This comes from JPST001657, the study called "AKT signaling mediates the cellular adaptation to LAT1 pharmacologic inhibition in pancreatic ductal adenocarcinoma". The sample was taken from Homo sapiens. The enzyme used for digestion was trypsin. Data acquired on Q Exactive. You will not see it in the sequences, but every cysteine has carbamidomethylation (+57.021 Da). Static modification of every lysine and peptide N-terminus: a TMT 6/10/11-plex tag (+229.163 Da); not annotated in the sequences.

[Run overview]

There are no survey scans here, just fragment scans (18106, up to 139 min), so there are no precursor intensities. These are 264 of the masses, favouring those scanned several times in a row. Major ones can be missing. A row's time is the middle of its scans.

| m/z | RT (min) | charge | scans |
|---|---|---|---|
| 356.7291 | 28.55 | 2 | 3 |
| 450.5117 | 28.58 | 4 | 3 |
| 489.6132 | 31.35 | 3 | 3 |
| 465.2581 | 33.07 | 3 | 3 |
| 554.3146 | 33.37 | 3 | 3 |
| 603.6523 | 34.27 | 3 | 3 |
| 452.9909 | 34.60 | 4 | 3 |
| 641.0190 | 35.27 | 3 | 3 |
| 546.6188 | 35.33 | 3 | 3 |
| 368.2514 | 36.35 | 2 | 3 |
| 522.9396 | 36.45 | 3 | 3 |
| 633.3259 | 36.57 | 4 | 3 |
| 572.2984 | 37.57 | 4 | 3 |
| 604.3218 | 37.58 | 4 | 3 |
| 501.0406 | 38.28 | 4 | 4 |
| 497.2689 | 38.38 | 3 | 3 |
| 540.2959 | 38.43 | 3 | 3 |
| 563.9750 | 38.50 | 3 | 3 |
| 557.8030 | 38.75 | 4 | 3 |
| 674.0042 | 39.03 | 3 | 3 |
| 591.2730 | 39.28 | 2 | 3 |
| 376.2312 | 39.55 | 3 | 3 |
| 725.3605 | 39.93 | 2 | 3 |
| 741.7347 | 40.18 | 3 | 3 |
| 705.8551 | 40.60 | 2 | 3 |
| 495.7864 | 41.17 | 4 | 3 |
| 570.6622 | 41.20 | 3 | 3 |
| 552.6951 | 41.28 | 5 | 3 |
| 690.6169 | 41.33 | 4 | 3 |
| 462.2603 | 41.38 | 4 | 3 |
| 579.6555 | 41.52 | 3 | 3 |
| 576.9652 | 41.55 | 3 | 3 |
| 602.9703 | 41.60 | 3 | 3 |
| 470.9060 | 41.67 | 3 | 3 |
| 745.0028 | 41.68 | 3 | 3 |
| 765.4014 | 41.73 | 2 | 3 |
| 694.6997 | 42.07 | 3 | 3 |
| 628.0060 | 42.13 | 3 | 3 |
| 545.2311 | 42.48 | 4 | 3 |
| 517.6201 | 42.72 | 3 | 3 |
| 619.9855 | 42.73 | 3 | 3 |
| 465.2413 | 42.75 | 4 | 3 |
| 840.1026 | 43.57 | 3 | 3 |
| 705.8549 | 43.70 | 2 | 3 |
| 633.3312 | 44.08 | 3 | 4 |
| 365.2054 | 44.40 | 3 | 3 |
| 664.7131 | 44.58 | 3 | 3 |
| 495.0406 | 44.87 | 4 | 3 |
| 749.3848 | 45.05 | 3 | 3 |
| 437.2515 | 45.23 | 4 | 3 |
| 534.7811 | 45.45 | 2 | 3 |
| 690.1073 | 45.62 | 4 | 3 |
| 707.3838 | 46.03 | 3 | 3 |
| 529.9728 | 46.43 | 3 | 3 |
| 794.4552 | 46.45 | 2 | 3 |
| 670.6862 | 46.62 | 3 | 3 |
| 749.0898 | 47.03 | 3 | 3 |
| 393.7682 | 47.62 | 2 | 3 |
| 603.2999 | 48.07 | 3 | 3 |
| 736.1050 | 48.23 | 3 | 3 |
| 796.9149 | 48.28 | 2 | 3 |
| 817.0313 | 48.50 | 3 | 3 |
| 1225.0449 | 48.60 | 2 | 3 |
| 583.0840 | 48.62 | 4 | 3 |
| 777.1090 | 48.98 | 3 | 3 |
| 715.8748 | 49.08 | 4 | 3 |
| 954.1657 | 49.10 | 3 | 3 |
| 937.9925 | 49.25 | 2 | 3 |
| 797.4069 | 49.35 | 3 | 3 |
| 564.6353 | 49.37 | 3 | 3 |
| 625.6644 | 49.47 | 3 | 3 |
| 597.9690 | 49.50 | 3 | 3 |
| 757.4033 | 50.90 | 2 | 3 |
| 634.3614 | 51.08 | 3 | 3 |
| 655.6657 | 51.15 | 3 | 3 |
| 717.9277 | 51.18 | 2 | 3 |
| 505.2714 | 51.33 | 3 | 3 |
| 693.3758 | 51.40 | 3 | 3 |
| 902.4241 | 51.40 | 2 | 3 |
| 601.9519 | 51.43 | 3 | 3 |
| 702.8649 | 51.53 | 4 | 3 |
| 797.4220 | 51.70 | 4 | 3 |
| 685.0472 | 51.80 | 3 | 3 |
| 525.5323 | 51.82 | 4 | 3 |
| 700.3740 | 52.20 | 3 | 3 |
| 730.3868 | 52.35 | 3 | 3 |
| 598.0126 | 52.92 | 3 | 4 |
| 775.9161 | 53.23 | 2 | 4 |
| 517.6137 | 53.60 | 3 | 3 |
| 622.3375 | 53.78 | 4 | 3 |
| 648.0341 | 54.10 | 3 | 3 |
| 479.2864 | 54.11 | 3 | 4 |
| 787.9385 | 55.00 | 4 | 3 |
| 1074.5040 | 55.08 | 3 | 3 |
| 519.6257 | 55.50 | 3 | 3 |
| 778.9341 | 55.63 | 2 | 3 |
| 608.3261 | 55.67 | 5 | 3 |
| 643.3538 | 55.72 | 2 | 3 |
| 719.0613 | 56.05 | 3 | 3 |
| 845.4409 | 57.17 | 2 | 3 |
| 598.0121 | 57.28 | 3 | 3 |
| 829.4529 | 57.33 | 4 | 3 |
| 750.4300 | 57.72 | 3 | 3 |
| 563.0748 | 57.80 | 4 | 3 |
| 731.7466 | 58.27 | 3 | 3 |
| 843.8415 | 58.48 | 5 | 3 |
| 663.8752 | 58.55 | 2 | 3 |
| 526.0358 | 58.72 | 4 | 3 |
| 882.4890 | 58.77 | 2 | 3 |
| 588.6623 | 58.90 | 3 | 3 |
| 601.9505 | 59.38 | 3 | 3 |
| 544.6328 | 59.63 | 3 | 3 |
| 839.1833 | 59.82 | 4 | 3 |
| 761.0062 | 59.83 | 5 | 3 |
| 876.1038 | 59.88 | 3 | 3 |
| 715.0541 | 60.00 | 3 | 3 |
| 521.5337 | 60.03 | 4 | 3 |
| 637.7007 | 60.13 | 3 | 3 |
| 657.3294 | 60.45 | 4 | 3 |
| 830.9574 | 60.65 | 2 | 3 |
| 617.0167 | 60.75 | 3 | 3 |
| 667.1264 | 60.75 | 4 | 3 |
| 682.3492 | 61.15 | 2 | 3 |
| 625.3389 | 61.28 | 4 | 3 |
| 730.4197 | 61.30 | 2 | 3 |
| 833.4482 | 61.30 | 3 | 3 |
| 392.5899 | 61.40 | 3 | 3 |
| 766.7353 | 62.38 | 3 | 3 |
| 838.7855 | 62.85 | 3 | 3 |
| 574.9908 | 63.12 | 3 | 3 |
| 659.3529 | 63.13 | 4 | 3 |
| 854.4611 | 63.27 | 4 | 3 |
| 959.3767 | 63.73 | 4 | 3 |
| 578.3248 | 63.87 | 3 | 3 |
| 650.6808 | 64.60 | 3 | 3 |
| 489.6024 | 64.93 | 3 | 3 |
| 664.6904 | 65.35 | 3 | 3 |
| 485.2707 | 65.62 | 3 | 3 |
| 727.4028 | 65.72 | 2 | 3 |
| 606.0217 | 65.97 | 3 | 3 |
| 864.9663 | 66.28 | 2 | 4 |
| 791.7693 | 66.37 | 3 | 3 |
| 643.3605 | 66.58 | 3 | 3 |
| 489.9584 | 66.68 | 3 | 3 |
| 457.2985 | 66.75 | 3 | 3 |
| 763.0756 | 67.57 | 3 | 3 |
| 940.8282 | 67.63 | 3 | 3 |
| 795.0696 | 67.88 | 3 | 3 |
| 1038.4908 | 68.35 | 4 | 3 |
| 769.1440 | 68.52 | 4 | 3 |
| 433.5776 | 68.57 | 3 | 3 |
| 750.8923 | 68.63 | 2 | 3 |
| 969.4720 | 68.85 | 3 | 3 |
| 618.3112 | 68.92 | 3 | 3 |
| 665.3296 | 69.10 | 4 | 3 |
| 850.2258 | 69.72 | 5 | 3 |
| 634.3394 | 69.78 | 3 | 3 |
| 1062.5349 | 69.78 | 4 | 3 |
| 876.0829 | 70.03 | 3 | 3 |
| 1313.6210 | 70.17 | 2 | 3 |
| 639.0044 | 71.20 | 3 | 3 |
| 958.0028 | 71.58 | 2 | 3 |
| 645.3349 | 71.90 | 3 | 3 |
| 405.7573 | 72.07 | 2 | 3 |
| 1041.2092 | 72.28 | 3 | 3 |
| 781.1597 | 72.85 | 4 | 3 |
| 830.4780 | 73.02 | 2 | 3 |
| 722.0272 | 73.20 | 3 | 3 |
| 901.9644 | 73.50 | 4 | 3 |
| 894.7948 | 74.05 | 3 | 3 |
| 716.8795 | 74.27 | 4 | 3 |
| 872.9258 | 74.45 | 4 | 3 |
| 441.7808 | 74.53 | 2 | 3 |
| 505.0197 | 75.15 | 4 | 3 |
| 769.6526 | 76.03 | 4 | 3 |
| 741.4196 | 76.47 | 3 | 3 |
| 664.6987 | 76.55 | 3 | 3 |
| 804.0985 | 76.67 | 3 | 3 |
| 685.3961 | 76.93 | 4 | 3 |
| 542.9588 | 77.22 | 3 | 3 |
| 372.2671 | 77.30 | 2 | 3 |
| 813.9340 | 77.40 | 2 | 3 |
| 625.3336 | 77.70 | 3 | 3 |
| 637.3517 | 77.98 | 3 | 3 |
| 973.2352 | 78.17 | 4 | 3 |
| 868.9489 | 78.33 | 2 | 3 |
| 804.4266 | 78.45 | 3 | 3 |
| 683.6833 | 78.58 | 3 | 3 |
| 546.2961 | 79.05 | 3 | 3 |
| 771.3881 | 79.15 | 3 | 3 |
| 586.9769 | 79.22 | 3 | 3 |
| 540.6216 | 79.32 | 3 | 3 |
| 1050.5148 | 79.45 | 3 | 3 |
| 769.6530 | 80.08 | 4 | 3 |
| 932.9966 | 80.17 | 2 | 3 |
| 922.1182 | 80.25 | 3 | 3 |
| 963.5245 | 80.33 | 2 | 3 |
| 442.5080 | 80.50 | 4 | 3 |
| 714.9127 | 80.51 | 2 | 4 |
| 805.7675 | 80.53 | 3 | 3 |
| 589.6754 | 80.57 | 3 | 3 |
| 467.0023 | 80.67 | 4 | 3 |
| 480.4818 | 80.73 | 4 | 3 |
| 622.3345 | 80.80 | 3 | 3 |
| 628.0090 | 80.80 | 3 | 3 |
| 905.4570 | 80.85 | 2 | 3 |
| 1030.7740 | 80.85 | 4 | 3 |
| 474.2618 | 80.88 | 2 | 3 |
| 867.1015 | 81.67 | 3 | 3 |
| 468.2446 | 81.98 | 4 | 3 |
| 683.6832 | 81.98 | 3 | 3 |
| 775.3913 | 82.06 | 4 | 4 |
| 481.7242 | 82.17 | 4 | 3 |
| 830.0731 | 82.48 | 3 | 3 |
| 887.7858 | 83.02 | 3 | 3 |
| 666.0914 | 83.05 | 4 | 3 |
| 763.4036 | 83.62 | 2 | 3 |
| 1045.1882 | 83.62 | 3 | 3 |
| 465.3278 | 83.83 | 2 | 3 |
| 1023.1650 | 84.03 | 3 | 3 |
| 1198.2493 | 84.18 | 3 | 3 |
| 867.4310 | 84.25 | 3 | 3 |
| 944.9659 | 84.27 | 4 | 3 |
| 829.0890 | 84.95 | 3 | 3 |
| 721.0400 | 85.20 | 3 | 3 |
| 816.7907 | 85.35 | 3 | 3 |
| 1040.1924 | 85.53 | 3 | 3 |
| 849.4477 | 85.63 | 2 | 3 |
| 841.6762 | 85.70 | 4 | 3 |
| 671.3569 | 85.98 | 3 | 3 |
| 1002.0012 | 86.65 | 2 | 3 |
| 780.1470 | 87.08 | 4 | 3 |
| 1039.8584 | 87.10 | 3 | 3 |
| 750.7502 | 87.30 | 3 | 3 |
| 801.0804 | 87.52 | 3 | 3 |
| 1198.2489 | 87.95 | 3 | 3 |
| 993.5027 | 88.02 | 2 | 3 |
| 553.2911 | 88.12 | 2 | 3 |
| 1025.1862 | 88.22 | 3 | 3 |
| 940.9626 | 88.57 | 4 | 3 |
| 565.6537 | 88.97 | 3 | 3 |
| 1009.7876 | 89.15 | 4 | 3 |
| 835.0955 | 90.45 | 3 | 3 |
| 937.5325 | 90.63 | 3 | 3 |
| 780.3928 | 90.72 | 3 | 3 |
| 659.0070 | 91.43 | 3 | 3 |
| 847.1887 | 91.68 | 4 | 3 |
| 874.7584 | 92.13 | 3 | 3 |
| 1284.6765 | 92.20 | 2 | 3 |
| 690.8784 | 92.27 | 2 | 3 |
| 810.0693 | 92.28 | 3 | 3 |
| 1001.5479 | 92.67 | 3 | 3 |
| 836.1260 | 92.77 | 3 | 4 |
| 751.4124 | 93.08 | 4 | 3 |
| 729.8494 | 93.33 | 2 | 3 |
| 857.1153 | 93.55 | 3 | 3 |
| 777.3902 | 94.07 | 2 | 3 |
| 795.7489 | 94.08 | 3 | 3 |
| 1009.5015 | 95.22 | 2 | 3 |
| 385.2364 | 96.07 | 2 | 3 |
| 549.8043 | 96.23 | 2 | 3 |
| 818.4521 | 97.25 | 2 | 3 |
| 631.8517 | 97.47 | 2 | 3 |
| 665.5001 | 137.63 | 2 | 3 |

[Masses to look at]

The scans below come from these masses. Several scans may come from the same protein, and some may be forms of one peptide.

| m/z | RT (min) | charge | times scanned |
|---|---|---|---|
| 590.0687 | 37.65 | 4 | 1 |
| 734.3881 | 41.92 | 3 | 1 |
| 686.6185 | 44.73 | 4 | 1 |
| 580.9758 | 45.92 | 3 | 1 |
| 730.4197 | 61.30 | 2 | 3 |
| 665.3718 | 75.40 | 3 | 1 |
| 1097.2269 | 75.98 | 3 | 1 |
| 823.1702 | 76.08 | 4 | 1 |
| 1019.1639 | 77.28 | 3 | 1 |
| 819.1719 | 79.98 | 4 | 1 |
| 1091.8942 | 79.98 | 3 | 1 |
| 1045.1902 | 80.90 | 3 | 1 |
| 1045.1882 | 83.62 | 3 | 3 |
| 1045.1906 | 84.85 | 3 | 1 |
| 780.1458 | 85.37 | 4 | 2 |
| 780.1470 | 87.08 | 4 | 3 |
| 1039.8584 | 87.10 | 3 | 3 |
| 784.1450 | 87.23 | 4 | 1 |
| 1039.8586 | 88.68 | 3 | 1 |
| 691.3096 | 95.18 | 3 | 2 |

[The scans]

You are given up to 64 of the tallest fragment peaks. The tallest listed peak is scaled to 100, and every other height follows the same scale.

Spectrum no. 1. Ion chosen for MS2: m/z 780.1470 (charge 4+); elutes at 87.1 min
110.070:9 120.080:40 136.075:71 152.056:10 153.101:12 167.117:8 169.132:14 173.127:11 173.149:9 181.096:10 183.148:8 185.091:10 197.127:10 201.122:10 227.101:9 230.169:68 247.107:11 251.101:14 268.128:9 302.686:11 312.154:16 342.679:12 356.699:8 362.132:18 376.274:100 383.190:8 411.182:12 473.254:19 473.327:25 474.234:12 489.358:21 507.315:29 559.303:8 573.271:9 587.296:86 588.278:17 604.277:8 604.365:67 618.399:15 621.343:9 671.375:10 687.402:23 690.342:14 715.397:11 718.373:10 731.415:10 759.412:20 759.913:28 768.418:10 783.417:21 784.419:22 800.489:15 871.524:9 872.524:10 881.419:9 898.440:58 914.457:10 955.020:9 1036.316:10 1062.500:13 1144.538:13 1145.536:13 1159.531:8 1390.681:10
Best hit: NENPVDYTVQIPPSTTYAIT(+79.97)PMK
Match probability: 0.99
Source protein: Interleukin enhancer-binding factor 3 (ILF3, Q12906)
Identified fragments:
136.075: imm. Y
169.132: int PV-CO
173.127: int TV-CO
185.091: int PS
197.127: int PV
201.122: int TV
230.169: whole tag
302.686: y3 2+
312.154: int PVD
376.274: y1
383.190: int PPST
473.254: b2
507.315: y2
559.303: a3
587.296: b3
604.365: y3
687.402: y4-H3PO4
759.412: y12-H3PO4 2+
759.913: y12-H3PO4 2+ isotope
783.417: b5
784.419: b5 isotope
800.489: y5-H3PO4
871.524: y6-H3PO4
881.419: b6-NH3
898.440: b6
1144.538: b8-H2O
1145.536: b8-NH3

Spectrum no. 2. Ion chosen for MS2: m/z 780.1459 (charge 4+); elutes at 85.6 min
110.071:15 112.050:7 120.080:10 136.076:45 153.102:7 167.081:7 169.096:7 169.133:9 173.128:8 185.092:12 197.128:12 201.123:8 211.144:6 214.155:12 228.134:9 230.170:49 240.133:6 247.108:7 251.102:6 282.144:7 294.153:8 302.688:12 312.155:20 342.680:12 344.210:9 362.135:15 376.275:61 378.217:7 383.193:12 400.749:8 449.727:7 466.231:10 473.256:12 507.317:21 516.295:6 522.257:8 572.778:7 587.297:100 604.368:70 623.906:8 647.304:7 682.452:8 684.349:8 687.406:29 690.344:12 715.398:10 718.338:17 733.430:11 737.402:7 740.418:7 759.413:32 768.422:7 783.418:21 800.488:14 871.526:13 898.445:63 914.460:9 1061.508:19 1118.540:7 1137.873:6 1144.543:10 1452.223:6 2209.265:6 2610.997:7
Same precursor as scan 1. Shared peaks include that scan's b2, b3, b5, b6, y1, y2, y3 and y3 2+.
Best hit: NENPVDYTVQIPPSTTYAIT(+79.97)PMK
Match probability: 0.99
Source protein: Interleukin enhancer-binding factor 3 (ILF3, Q12906)
Identified fragments:
136.076: imm. Y
167.081: int PS-H2O
169.133: int PV-CO
173.128: int TV-CO
185.092: int PS
197.128: int PV
201.123: int TV
211.144: int IP
228.134: int VQ
230.170: whole tag
282.144: int PPS
302.688: y3 2+
312.155: int PVD
344.210: b1
376.275: y1
383.193: int PPST
400.749: y5-H3PO4 2+
473.256: b2
507.317: y2
587.297: b3
604.368: y3
647.304: int PPSTTY
684.349: b4
687.406: y4-H3PO4
759.413: y12-H3PO4 2+
783.418: b5
800.488: y5-H3PO4
871.526: y6-H3PO4
898.445: b6
1061.508: b7
1144.543: b8-H2O

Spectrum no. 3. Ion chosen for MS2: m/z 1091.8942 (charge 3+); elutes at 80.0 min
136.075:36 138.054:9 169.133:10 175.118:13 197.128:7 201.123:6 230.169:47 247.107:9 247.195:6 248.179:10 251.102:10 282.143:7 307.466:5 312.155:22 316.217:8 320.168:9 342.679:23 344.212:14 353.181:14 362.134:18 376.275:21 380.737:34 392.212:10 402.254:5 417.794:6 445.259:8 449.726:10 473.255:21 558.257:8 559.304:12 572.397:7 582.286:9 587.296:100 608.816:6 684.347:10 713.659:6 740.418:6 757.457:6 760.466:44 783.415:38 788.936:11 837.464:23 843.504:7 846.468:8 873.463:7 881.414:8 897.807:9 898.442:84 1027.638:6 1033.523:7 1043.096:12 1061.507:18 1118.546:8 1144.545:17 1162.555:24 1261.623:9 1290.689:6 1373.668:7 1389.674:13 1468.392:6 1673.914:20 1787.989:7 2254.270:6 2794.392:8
Against scan 1, this peptide measures about 156.10 Da heavier. Shared peaks include that scan's b2, b3, b5 and b6. Shifted by that mass, divided by the ion's charge: that scan's y3 to 760.466 (y4 here), y3 2+ to 380.737 (y4 2+ here).
Best hit: NENPVDYTVQIPPSTTYAIT(+79.97)PMKR
Match probability: 0.98
Source protein: Interleukin enhancer-binding factor 3 (ILF3, Q12906)
Identified fragments:
136.075: imm. Y
169.133: int PV-CO
175.118: y1
197.128: int PV
201.123: int TV
230.169: whole tag
282.143: int PPS
312.155: int PVD
316.217: a1
344.212: b1
380.737: y4 2+
445.259: a2
473.255: b2
559.304: a3
587.296: b3
684.347: b4
740.418: y11-H3PO4 2+
760.466: y4
783.415: b5
788.936: y12-H3PO4 2+
837.464: y13-H3PO4 2+
843.504: y5-H3PO4
881.414: b6-NH3
898.442: b6
1061.507: b7
1144.545: b8-H2O
1162.555: b8
1261.623: b9
1389.674: b10
1673.914: y13-H3PO4

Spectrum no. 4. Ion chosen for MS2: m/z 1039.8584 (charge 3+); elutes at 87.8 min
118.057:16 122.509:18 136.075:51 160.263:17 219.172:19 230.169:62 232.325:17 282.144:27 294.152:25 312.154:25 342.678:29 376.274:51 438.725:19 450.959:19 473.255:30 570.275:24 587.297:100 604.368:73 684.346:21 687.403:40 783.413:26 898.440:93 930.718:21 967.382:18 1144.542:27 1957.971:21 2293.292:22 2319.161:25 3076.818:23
The same neutral mass as scan 2, in a different charge state, but 2 min later. Recurring here: scan 2's b2, b3, b4, b5, b6, y1 and y3.
Best hit: NENPVDYTVQIPPSTTYAIT(+79.97)PMK
Match probability: 0.90
Source protein: Interleukin enhancer-binding factor 3 (ILF3, Q12906)
Identified fragments:
136.075: imm. Y
230.169: whole tag
282.144: int PPS
312.154: int PVD
376.274: y1
473.255: b2
570.275: b3-NH3
587.297: b3
604.368: y3
684.346: b4
687.403: y4-H3PO4
783.413: b5
898.440: b6
1144.542: b8-H2O

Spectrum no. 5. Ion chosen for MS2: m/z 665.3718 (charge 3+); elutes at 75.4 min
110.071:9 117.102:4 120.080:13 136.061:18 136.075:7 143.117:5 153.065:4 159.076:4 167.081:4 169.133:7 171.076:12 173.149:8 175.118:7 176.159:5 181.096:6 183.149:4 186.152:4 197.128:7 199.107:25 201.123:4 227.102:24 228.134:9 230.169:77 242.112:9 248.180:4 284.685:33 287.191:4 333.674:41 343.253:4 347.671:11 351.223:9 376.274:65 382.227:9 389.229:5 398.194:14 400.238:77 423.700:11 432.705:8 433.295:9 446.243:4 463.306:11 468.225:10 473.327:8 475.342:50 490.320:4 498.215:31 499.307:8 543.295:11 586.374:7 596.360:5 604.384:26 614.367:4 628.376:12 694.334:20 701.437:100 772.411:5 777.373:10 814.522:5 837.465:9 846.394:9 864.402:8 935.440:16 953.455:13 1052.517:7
Best hit: ST(+79.97)PVTSAVQIPEVK
Match probability: 0.85
Runners-up: S(+79.97)TPVTSAVQIPEVK, probability 0.15
These differ only in where the modification sits.
Source protein: Zinc finger RNA-binding protein (ZFR, Q96KR1)
Identified fragments (first sequence):
159.076: int SA
169.133: int PV-CO
197.128: int PV
199.107: int PE-CO
201.123: int VT
227.102: int PE
228.134: int VQ
230.169: whole tag
351.223: y4 2+
376.274: y1
400.238: b2-H3PO4
475.342: y2
498.215: b2
586.374: y3-H2O
596.360: b4-H3PO4
604.384: y3
694.334: b4
701.437: y4
777.373: b5-H2O
814.522: y5
864.402: b6-H2O
935.440: b7-H2O
953.455: b7
1052.517: b8

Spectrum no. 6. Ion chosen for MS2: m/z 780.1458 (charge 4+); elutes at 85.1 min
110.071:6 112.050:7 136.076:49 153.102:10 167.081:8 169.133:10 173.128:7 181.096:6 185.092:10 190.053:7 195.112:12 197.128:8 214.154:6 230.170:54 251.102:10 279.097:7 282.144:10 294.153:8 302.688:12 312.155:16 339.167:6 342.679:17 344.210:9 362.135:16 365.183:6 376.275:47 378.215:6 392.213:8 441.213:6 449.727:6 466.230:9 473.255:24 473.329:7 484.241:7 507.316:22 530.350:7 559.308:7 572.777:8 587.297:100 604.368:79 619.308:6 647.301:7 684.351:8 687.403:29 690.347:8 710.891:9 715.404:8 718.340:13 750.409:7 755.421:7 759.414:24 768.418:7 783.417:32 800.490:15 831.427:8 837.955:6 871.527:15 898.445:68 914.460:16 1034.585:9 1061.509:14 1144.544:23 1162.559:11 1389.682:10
Same precursor as scan 2. Shared peaks include that scan's b4, b5, b6, b7, y1, y2, y3 and y3 2+.
Best hit: NENPVDYTVQIPPSTTYAIT(+79.97)PMK
Match probability: 0.99
Source protein: Interleukin enhancer-binding factor 3 (ILF3, Q12906)
Identified fragments:
136.076: imm. Y
167.081: int PS-H2O
169.133: int PV-CO
185.092: int PS
195.112: int PP
197.128: int PV
230.170: whole tag
251.102: int DY-CO
279.097: int DY
282.144: int PPS
302.688: y3 2+
312.155: int PVD
344.210: b1
376.275: y1
473.255: b2
484.241: int PPSTT
507.316: y2
559.308: a3
587.297: b3
604.368: y3
647.301: int PPSTTY
684.351: b4
687.403: y4-H3PO4
710.891: y11-H3PO4 2+
755.421: a5
759.414: y12-H3PO4 2+
783.417: b5
800.490: y5-H3PO4
871.527: y6-H3PO4
898.445: b6
1034.585: y7-H3PO4
1061.509: b7
1144.544: b8-H2O
1162.559: b8
1389.682: b10

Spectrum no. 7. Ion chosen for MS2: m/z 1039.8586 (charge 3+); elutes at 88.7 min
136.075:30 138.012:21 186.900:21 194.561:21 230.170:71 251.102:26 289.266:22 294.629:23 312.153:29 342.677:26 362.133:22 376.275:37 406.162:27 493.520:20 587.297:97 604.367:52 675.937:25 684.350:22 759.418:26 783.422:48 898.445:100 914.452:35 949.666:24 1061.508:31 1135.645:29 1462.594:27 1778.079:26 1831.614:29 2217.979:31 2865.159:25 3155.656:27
The same neutral mass as scan 6, in a different charge state, but 4 min later. Shared peaks include scan 6's b3, b4, b5, b6, b7, y1 and y3.
Best hit: NENPVDYTVQIPPSTTYAIT(+79.97)PMK
Match probability: 0.85
Source protein: Interleukin enhancer-binding factor 3 (ILF3, Q12906)
Identified fragments:
136.075: imm. Y
230.170: whole tag
312.153: int PVD
376.275: y1
587.297: b3
604.367: y3
684.350: b4
759.418: y12-H3PO4 2+
783.422: b5
898.445: b6
1061.508: b7
1135.645: y8-H3PO4

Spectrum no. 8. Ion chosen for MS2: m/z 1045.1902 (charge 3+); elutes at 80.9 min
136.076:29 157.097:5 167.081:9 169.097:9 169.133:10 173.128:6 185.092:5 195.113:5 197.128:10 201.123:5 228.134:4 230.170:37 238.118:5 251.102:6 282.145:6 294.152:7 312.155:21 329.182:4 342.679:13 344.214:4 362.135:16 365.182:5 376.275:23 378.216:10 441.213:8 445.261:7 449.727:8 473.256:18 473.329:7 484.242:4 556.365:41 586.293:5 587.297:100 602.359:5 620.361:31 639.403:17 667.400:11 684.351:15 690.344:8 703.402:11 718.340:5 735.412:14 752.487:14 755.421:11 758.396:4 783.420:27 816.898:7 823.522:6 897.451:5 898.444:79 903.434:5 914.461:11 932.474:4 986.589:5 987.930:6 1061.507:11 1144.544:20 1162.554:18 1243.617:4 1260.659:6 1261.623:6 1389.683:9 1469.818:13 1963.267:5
Compared with scan 1, the neutral mass is about 15.99 Da heavier. The peaks in common include that scan's b2, b3, b5, b6 and y1. Moved by the same mass: scan 1's y3 to 620.361.
Best hit: NENPVDYTVQIPPSTTYAIT(+79.97)PM(+15.99)K
Match probability: 0.98
Source protein: Interleukin enhancer-binding factor 3 (ILF3, Q12906)
Identified fragments:
136.076: imm. Y
157.097: int PS-CO
167.081: int PS-H2O
169.133: int PV-CO
173.128: int TV-CO
185.092: int PS
195.113: int PP
197.128: int PV
201.123: int TV
228.134: int VQ
230.170: whole tag
282.145: int PPS
312.155: int PVD
329.182: int TVQ
344.214: b1
376.275: y1
445.261: a2
473.256: b2
484.242: y6-H2O 2+
556.365: y3-CH4SO
587.297: b3
620.361: y3
684.351: b4
703.402: y4-H3PO4
755.421: a5
783.420: b5
898.444: b6
914.461: y5
1061.507: b7
1144.544: b8-H2O
1162.554: b8
1243.617: b9-H2O
1261.623: b9
1389.683: b10

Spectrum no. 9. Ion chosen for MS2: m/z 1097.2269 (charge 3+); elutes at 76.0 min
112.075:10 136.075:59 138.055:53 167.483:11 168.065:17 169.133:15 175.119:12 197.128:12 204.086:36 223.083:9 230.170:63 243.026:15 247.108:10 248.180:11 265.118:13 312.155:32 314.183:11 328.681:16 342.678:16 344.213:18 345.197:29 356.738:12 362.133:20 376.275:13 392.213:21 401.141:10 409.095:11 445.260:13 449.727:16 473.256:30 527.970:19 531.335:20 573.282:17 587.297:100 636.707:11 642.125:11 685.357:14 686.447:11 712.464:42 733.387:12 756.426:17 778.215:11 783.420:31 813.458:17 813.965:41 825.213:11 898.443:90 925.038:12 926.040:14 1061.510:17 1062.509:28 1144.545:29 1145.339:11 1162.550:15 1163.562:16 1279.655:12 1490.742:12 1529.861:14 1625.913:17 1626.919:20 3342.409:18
Compared with scan 3, the neutral mass is about 16.00 Da heavier. Shared peaks include that scan's b1, b2, b3, b5, b6, b7, b8 and y1.
Best hit: NENPVDYTVQIPPSTTYAIT(+79.97)PM(+15.99)KR
Match probability: 0.50
Runners-up: NENPVDYTVQIPPSTTY(+79.97)AITPM(+15.99)KR, probability 0.10; NENPVDYTVQIPPS(+79.97)TTYAITPM(+15.99)KR, probability 0.10; NENPVDYTVQIPPSTT(+79.97)YAITPM(+15.99)KR, probability 0.10
These differ only in where the modification sits.
Source protein: Interleukin enhancer-binding factor 3 (ILF3, Q12906), if the peptide is right
Identified fragments (first sequence):
136.075: imm. Y
175.119: y1
230.170: whole tag
312.155: int PVD
344.213: b1
445.260: a2
473.256: b2
587.297: b3
712.464: y4-CH4SO
783.420: b5
898.443: b6
1061.510: b7
1144.545: b8-H2O
1162.550: b8
1163.562: b8 isotope

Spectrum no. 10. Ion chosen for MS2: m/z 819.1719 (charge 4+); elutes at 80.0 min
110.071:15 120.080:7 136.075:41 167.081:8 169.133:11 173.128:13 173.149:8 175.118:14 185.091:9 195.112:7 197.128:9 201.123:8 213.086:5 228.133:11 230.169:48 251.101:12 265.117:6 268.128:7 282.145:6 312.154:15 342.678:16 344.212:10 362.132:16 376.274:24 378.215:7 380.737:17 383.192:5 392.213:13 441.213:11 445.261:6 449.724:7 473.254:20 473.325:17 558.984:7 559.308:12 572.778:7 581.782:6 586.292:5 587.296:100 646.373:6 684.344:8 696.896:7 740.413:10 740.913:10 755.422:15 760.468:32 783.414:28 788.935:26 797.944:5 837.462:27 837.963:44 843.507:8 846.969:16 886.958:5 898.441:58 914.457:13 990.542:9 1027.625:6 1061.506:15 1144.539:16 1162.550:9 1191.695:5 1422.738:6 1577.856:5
Same neutral mass as scan 3, at another charge and at about the same time. Shared peaks include scan 3's b4, b5, b6, b7, b8, y1, y4 and y4 2+.
Best hit: NENPVDYTVQIPPSTTYAIT(+79.97)PMKR
Match probability: 0.99
Source protein: Interleukin enhancer-binding factor 3 (ILF3, Q12906)
Identified fragments:
136.075: imm. Y
167.081: int PS-H2O
169.133: int PV-CO
173.128: int TV-CO
175.118: y1
185.091: int PS
195.112: int PP
197.128: int PV
201.123: int TV
228.133: int VQ
230.169: whole tag
265.117: int YT
282.145: int PPS
312.154: int PVD
344.212: b1
380.737: y4 2+
383.192: int PPST
445.261: a2
473.254: b2
587.296: b3
646.373: y9-H3PO4 2+
684.344: b4
696.896: y10-H3PO4 2+
740.413: y11-H3PO4 2+
740.913: y11-H3PO4 2+ isotope
755.422: a5
760.468: y4
783.414: b5
788.935: y12-H3PO4 2+
837.462: y13-H3PO4 2+
837.963: y13-H3PO4 2+ isotope
843.507: y5-H3PO4
898.441: b6
1027.625: y7-H3PO4
1061.506: b7
1144.539: b8-H2O
1162.550: b8

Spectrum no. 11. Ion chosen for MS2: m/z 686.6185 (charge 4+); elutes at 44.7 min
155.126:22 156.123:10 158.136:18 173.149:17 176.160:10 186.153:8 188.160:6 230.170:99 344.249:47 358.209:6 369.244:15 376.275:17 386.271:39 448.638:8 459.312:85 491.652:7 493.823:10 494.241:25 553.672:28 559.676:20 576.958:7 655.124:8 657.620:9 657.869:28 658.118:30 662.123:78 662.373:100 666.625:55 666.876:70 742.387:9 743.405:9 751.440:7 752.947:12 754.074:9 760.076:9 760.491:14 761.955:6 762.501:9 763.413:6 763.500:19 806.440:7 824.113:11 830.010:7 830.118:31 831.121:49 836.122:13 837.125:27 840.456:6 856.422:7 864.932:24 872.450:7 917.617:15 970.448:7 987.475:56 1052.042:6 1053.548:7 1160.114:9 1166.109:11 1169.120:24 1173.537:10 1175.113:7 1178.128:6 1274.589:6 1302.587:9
Best hit: RPMEEDGEEKS(+79.97)PSKK
Match probability: 0.99
Source protein: Interleukin enhancer-binding factor 3 (ILF3, Q12906)
Identified fragments:
230.170: whole tag
376.275: y1
386.271: b1
459.312: y4 2+
493.823: y5-H3PO4 2+
494.241: b6 2+
662.123: p-H3PO4 4+
662.373: p-H3PO4 4+ isotope
743.405: b4
830.010: y9-H3PO4 2+
864.932: b11-H3PO4 2+
872.450: b5
917.617: y4
970.448: b6-NH3
987.475: b6
1173.537: b8
1274.589: a9
1302.587: b9

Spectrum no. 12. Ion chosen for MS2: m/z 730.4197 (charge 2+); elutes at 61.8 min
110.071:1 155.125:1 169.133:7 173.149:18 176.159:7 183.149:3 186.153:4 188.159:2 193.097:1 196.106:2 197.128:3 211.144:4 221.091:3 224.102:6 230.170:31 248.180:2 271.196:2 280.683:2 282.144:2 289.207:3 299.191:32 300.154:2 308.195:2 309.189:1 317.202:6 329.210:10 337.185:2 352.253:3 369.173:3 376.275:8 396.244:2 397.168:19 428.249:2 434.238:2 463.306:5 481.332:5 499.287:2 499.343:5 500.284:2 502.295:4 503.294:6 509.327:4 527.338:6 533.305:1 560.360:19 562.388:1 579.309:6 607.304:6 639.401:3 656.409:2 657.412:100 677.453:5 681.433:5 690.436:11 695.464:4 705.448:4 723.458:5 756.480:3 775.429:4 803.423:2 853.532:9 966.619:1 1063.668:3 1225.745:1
Best hit: S(+79.97)PLPVPPSK
Match probability: 0.99
Source protein: Serine/arginine-rich splicing factor 6 (SRSF6, Q13247)
Identified fragments:
169.133: int PV-CO
183.149: int PL-CO
197.128: int PV
211.144: int PL
230.170: whole tag
282.144: int PPS
308.195: int PLP
329.210: y4 2+
369.173: a1
376.275: y1
396.244: b2-H3PO4
397.168: b1
463.306: y2
509.327: b3-H3PO4
560.360: y3
579.309: a3
607.304: b3
639.401: y4-H2O
657.412: y4
681.433: p-H3PO4 2+
705.448: b5-H3PO4
756.480: y5
775.429: a5
803.423: b5
853.532: y6
966.619: y7
1063.668: y8

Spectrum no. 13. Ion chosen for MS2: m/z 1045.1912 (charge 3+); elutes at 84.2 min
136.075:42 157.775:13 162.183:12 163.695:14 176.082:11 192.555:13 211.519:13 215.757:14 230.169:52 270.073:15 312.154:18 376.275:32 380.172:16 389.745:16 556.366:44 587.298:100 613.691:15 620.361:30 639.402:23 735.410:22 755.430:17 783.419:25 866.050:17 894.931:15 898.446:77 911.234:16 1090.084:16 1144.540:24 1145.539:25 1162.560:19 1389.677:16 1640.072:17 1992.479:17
The same precursor as scan 8, but 3 min later. Shared peaks include scan 8's b3, b5, b6, b8, b10, y1 and y3.
Best hit: NENPVDYTVQIPPSTTYAIT(+79.97)PM(+15.99)K
Match probability: 0.80
Source protein: Interleukin enhancer-binding factor 3 (ILF3, Q12906), if the peptide is right
Identified fragments:
136.075: imm. Y
230.169: whole tag
312.154: int PVD
376.275: y1
556.366: y3-CH4SO
587.298: b3
620.361: y3
783.419: b5
898.446: b6
1144.540: b8-H2O
1145.539: b8-NH3
1162.560: b8
1389.677: b10

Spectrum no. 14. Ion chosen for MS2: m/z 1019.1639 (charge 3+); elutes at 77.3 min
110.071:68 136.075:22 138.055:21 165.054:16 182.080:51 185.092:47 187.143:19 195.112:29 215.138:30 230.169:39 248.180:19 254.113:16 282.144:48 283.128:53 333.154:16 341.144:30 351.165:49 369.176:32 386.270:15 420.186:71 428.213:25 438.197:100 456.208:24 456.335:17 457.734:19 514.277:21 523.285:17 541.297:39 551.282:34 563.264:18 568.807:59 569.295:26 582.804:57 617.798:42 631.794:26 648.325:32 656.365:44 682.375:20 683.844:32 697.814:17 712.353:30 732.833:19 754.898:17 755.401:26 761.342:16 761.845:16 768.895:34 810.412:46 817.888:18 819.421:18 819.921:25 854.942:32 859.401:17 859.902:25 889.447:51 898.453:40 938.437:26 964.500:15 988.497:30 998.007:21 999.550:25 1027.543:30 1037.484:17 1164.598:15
Best hit: RSNSS(+79.97)GNLHMAGLTASPTPPSSSIITY
Match probability: 0.50
Runners-up: RSNS(+79.97)SGNLHMAGLTASPTPPSSSIITY, probability 0.35; RS(+79.97)NSSGNLHMAGLTASPTPPSSSIITY, probability 0.15
These differ only in where the modification sits.
Source protein: Serine/threonine-protein kinase tousled-like 1 (TLK1, Q9UKI8)
Identified fragments (first sequence):
110.071: imm. H
136.075: imm. Y
182.080: y1
185.092: int SP
187.143: int LT-CO
195.112: int PP
215.138: int LT
230.169: whole tag
282.144: int PPS
283.128: y2
369.176: int PPSS
386.270: b1
456.208: int PPSSS
457.734: b7-H3PO4 2+
514.277: b8-H3PO4 2+
563.264: b8 2+
569.295: int PPSSSI
582.804: b9-H3PO4 2+
631.794: b9 2+
648.325: b10-H3PO4 2+
656.365: b4-H2O
683.844: b11-H3PO4 2+
712.353: b12-H3PO4 2+
732.833: b11 2+
761.342: b12 2+
761.845: b12 2+ isotope
768.895: b13-H3PO4 2+
817.888: b13 2+
819.421: b14-H3PO4 2+
819.921: b14-H3PO4 2+ isotope
854.942: b15-H3PO4 2+
859.401: b14-H2O 2+
859.902: b14-NH3 2+
898.453: b16-H3PO4 2+
938.437: b16-H2O 2+
964.500: y9
1027.543: b8-H3PO4
1037.484: b18-H2O 2+
1164.598: b9-H3PO4

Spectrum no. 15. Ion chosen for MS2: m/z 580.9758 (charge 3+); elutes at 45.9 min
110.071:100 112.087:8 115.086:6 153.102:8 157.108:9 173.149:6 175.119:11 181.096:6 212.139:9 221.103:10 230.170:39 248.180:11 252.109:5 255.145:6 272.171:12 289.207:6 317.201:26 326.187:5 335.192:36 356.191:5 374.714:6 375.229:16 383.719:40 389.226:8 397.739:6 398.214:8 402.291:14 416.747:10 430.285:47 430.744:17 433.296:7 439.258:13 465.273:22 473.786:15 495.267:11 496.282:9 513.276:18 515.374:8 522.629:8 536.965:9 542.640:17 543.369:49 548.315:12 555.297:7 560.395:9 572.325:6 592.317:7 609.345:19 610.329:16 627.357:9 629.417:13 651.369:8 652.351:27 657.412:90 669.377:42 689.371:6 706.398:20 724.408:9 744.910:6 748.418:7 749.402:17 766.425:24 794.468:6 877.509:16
Best hit: SLLNHT(+79.97)PPSGRPR
Match probability: 0.99
Source protein: Serine/threonine-protein kinase tousled-like 1 (TLK1, Q9UKI8)
Identified fragments:
110.071: imm. H
112.087: imm. R-NH3
157.108: y1-H2O
175.119: y1
230.170: whole tag
252.109: int NH
255.145: y2-NH3
272.171: y2
289.207: a1
317.201: b1
326.187: y6-H2O 2+
335.192: y6 2+
374.714: y7-H2O 2+
383.719: y7 2+
389.226: b5-NH3 2+
397.739: b5 2+
398.214: int PSGR
402.291: a2
430.285: b2
439.258: b6-H3PO4 2+
495.267: int PPSGR
515.374: a3
543.369: b3
548.315: p-H3PO4 3+
555.297: y5-NH3
572.325: y5
592.317: int PPSGRP
629.417: a4
651.369: y6-H2O
652.351: y6-NH3
657.412: b4
669.377: y6
748.418: y7-H2O
749.402: y7-NH3
766.425: y7
794.468: b5
877.509: b6-H3PO4

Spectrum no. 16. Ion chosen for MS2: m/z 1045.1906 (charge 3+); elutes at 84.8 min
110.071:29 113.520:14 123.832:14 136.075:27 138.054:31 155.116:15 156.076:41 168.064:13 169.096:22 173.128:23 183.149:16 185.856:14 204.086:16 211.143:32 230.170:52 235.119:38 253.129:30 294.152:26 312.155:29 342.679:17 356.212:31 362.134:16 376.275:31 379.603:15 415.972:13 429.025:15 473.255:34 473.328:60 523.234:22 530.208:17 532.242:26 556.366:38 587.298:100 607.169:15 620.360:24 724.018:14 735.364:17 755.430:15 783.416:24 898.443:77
Same precursor as scan 8, but 4 min later. Recurring here: that scan's b2, b3, b5, b6, y1 and y3.
Best hit: NENPVDYTVQIPPSTTYAIT(+79.97)PM(+15.99)K
Match probability: 0.70
Runners-up: NENPVDY(+79.97)TVQIPPSTTYAITPM(+15.99)K, probability 0.10
These differ only in where the modification sits.
Source protein: Interleukin enhancer-binding factor 3 (ILF3, Q12906), if the peptide is right
Identified fragments (first sequence):
136.075: imm. Y
230.170: whole tag
312.155: int PVD
376.275: y1
473.255: b2
556.366: y3-CH4SO
587.298: b3
620.360: y3
783.416: b5
898.443: b6

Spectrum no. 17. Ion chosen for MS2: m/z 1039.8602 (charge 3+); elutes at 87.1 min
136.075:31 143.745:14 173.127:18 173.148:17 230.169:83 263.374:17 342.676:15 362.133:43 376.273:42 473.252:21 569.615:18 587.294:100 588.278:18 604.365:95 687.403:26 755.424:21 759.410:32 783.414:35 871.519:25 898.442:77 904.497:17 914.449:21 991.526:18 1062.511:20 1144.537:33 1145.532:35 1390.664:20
Same neutral mass as scan 1, in a different charge state and at about the same time. The peaks in common include that scan's b2, b3, b5, b6, y1 and y3.
Best hit: NENPVDYTVQIPPSTTYAIT(+79.97)PMK
Match probability: 0.90
Source protein: Interleukin enhancer-binding factor 3 (ILF3, Q12906)
Identified fragments:
136.075: imm. Y
230.169: whole tag
376.273: y1
473.252: b2
587.294: b3
604.365: y3
687.403: y4-H3PO4
755.424: a5
759.410: y12-H3PO4 2+
783.414: b5
871.519: y6-H3PO4
898.442: b6
1144.537: b8-H2O
1145.532: b8-NH3

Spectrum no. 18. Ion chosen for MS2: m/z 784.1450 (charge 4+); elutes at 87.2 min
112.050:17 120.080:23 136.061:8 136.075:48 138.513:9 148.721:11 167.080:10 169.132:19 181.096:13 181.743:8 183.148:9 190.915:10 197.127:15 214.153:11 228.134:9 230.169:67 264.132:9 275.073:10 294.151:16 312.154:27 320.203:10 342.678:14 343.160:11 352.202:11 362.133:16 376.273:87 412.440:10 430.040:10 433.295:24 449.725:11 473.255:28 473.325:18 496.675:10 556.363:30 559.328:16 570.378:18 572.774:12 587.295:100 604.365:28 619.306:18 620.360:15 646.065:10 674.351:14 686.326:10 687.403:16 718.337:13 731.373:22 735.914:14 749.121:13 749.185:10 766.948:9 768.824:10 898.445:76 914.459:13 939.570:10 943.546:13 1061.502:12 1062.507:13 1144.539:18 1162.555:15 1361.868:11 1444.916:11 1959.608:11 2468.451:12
The same neutral mass as scan 8, in a different charge state, but 6 min later. Shared peaks include scan 8's b2, b3, b6, b7, b8, y1, y3 and y5.
Best hit: NENPVDYTVQIPPSTTYAIT(+79.97)PM(+15.99)K
Match probability: 0.90
Source protein: Interleukin enhancer-binding factor 3 (ILF3, Q12906)
Identified fragments:
136.075: imm. Y
230.169: whole tag
312.154: int PVD
352.202: y4-H3PO4 2+
376.273: y1
473.255: b2
556.363: y3-CH4SO
587.295: b3
620.360: y3
898.445: b6
914.459: y5
1061.502: b7
1062.507: b7 isotope
1144.539: b8-H2O
1162.555: b8

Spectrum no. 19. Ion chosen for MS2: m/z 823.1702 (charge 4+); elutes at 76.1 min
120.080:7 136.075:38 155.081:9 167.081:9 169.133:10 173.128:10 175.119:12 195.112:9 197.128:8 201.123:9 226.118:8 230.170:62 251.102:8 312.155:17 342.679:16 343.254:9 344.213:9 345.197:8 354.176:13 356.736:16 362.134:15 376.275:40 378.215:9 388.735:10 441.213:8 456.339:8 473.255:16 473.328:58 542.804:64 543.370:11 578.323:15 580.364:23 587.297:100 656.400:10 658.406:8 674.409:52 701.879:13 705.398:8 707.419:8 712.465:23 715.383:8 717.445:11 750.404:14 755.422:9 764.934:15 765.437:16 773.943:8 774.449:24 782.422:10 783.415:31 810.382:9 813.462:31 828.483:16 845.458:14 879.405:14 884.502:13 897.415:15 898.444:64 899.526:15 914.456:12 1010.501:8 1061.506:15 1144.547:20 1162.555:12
Best hit: NENPVDYTVQIPPSTTYAIT(+79.97)PM(+15.99)KR
Match probability: 0.45
Runners-up: NENPVDYTVQIPPS(+79.97)TTYAITPM(+15.99)KR, probability 0.15; NENPVDYTVQIPPST(+79.97)TYAITPM(+15.99)KR, probability 0.10; NENPVDYTVQIPPSTT(+79.97)YAITPM(+15.99)KR, probability 0.10
These differ only in where the modification sits.
Source protein: Interleukin enhancer-binding factor 3 (ILF3, Q12906)
Identified fragments (first sequence):
136.075: imm. Y
175.119: y1
230.170: whole tag
312.155: int PVD
344.213: b1
356.736: y4-CH4SO 2+
388.735: y4 2+
473.255: b2
587.297: b3
712.465: y4-CH4SO
755.422: a5
783.415: b5
845.458: y13-H3PO4 2+
898.444: b6
1061.506: b7
1144.547: b8-H2O
1162.555: b8

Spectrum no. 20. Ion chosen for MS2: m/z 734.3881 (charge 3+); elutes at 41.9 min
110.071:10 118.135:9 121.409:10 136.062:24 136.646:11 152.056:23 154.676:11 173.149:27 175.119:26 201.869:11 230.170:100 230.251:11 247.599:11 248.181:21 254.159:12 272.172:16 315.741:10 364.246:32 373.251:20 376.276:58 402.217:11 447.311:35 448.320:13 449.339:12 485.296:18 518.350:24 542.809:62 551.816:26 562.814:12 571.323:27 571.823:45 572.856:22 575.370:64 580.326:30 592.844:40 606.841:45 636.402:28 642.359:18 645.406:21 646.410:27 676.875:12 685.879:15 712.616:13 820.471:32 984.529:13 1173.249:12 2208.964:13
Best hit: KAS(+79.97)GGQDGAASSAGAAK
Match probability: 0.99
Source protein: Nucleolar pre-ribosomal-associated protein 1 (URB1, O60287)
Identified fragments:
230.170: whole tag
364.246: b3-H3PO4 2+
376.276: y1
447.311: y2
485.296: b6-H3PO4 2+
518.350: y3
542.809: b7-H3PO4 2+
571.323: b8-H3PO4 2+
575.370: y4
606.841: b9-H3PO4 2+
642.359: b10-H3PO4 2+
646.410: y5
685.879: b11-H3PO4 2+
820.471: y7

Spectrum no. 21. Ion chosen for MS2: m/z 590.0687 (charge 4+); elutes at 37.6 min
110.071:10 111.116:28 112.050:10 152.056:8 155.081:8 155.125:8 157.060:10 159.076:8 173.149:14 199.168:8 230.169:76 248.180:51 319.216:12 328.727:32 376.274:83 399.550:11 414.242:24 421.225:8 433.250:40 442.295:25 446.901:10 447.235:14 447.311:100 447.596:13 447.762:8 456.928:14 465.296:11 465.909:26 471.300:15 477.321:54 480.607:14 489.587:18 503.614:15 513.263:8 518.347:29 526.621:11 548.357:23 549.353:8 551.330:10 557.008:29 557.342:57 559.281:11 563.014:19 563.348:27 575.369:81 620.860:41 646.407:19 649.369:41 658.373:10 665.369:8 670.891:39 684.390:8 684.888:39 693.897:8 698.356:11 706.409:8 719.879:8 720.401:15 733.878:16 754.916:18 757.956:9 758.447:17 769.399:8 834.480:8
Against scan 20, the neutral mass is about 156.10 Da heavier. Recurring here: scan 20's y1, y2, y3, y4 and y5.
Best hit: RKAS(+79.97)GGQDGAASSAGAAK
Match probability: 0.99
Source protein: Nucleolar pre-ribosomal-associated protein 1 (URB1, O60287)
Identified fragments:
159.076: int AS
230.169: whole tag
376.274: y1
442.295: b4-H3PO4 2+
446.901: b8 3+
447.235: b8 3+ isotope
447.311: y2
465.909: b9 3+
489.587: b10 3+
513.263: b11 3+
518.347: y3
559.281: y11-NH3 2+
563.348: b7-H3PO4 2+
575.369: y4
620.860: b8-H3PO4 2+
646.407: y5
649.369: b9-H3PO4 2+
684.888: b10-H3PO4 2+
698.356: b9 2+
720.401: b11-H3PO4 2+
733.878: b10 2+
769.399: b11 2+

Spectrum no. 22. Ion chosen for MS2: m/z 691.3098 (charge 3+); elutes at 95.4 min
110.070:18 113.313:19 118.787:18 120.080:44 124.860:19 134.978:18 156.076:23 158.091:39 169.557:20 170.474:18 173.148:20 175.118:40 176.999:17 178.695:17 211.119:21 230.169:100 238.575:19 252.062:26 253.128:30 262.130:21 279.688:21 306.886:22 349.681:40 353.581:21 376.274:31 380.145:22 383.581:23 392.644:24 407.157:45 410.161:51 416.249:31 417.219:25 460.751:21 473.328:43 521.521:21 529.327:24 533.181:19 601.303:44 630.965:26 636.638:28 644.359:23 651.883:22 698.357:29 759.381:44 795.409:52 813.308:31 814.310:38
Best hit: none found

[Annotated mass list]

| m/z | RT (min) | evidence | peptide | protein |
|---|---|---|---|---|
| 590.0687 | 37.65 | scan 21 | RKAS(+79.97)GGQDGAASSAGAAK | URB1 |
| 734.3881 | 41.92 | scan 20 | KAS(+79.97)GGQDGAASSAGAAK | URB1 |
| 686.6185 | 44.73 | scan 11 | RPMEEDGEEKS(+79.97)PSKK | ILF3 |
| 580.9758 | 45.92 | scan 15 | SLLNHT(+79.97)PPSGRPR | TLK1 |
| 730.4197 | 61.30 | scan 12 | S(+79.97)PLPVPPSK | SRSF6 |
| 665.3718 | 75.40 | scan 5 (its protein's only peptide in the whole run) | ST(+79.97)PVTSAVQIPEVK (site uncertain) | ZFR (rests on one peptide) |
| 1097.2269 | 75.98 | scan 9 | NENPVDYTVQIPPSTTYAIT(+79.97)PM(+15.99)KR (uncertain) | ILF3, if the peptide is right |
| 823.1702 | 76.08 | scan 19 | NENPVDYTVQIPPSTTYAIT(+79.97)PM(+15.99)KR (site uncertain) | ILF3 |
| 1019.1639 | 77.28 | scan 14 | RSNSS(+79.97)GNLHMAGLTASPTPPSSSIITY (site uncertain) | TLK1 |
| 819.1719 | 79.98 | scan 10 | NENPVDYTVQIPPSTTYAIT(+79.97)PMKR | ILF3 |
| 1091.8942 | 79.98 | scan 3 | NENPVDYTVQIPPSTTYAIT(+79.97)PMKR | ILF3 |
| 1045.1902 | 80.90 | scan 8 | NENPVDYTVQIPPSTTYAIT(+79.97)PM(+15.99)K | ILF3 |
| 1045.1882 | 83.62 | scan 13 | NENPVDYTVQIPPSTTYAIT(+79.97)PM(+15.99)K (uncertain) | ILF3, if the peptide is right |
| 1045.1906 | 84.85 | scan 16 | NENPVDYTVQIPPSTTYAIT(+79.97)PM(+15.99)K (uncertain) | ILF3, if the peptide is right |
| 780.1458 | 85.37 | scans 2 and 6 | NENPVDYTVQIPPSTTYAIT(+79.97)PMK | ILF3 |
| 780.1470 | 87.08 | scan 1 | NENPVDYTVQIPPSTTYAIT(+79.97)PMK | ILF3 |
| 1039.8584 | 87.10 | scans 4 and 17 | NENPVDYTVQIPPSTTYAIT(+79.97)PMK | ILF3 |
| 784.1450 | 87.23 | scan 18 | NENPVDYTVQIPPSTTYAIT(+79.97)PM(+15.99)K | ILF3 |
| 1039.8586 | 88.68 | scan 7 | NENPVDYTVQIPPSTTYAIT(+79.97)PMK | ILF3 |
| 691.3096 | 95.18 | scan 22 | no label | - |

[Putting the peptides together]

- Scans 1, 2, 3, 4, 6, 7, 8, 10, 11, 17, 18 and 19: 3 peptides of Interleukin enhancer-binding factor 3 (ILF3, Q12906). These scans cover residues 349-386 of its 894 residues. Scans 9, 13 and 16 may belong here too.
- Scans 14 and 15: 2 peptides of Serine/threonine-protein kinase tousled-like 1 (TLK1, Q9UKI8). These scans cover residues 33-45 and 740-766 of its 766 residues.
- Scans 20 and 21: 2 peptides of Nucleolar pre-ribosomal-associated protein 1 (URB1, O60287). These scans cover residues 6-23 of its 2271 residues.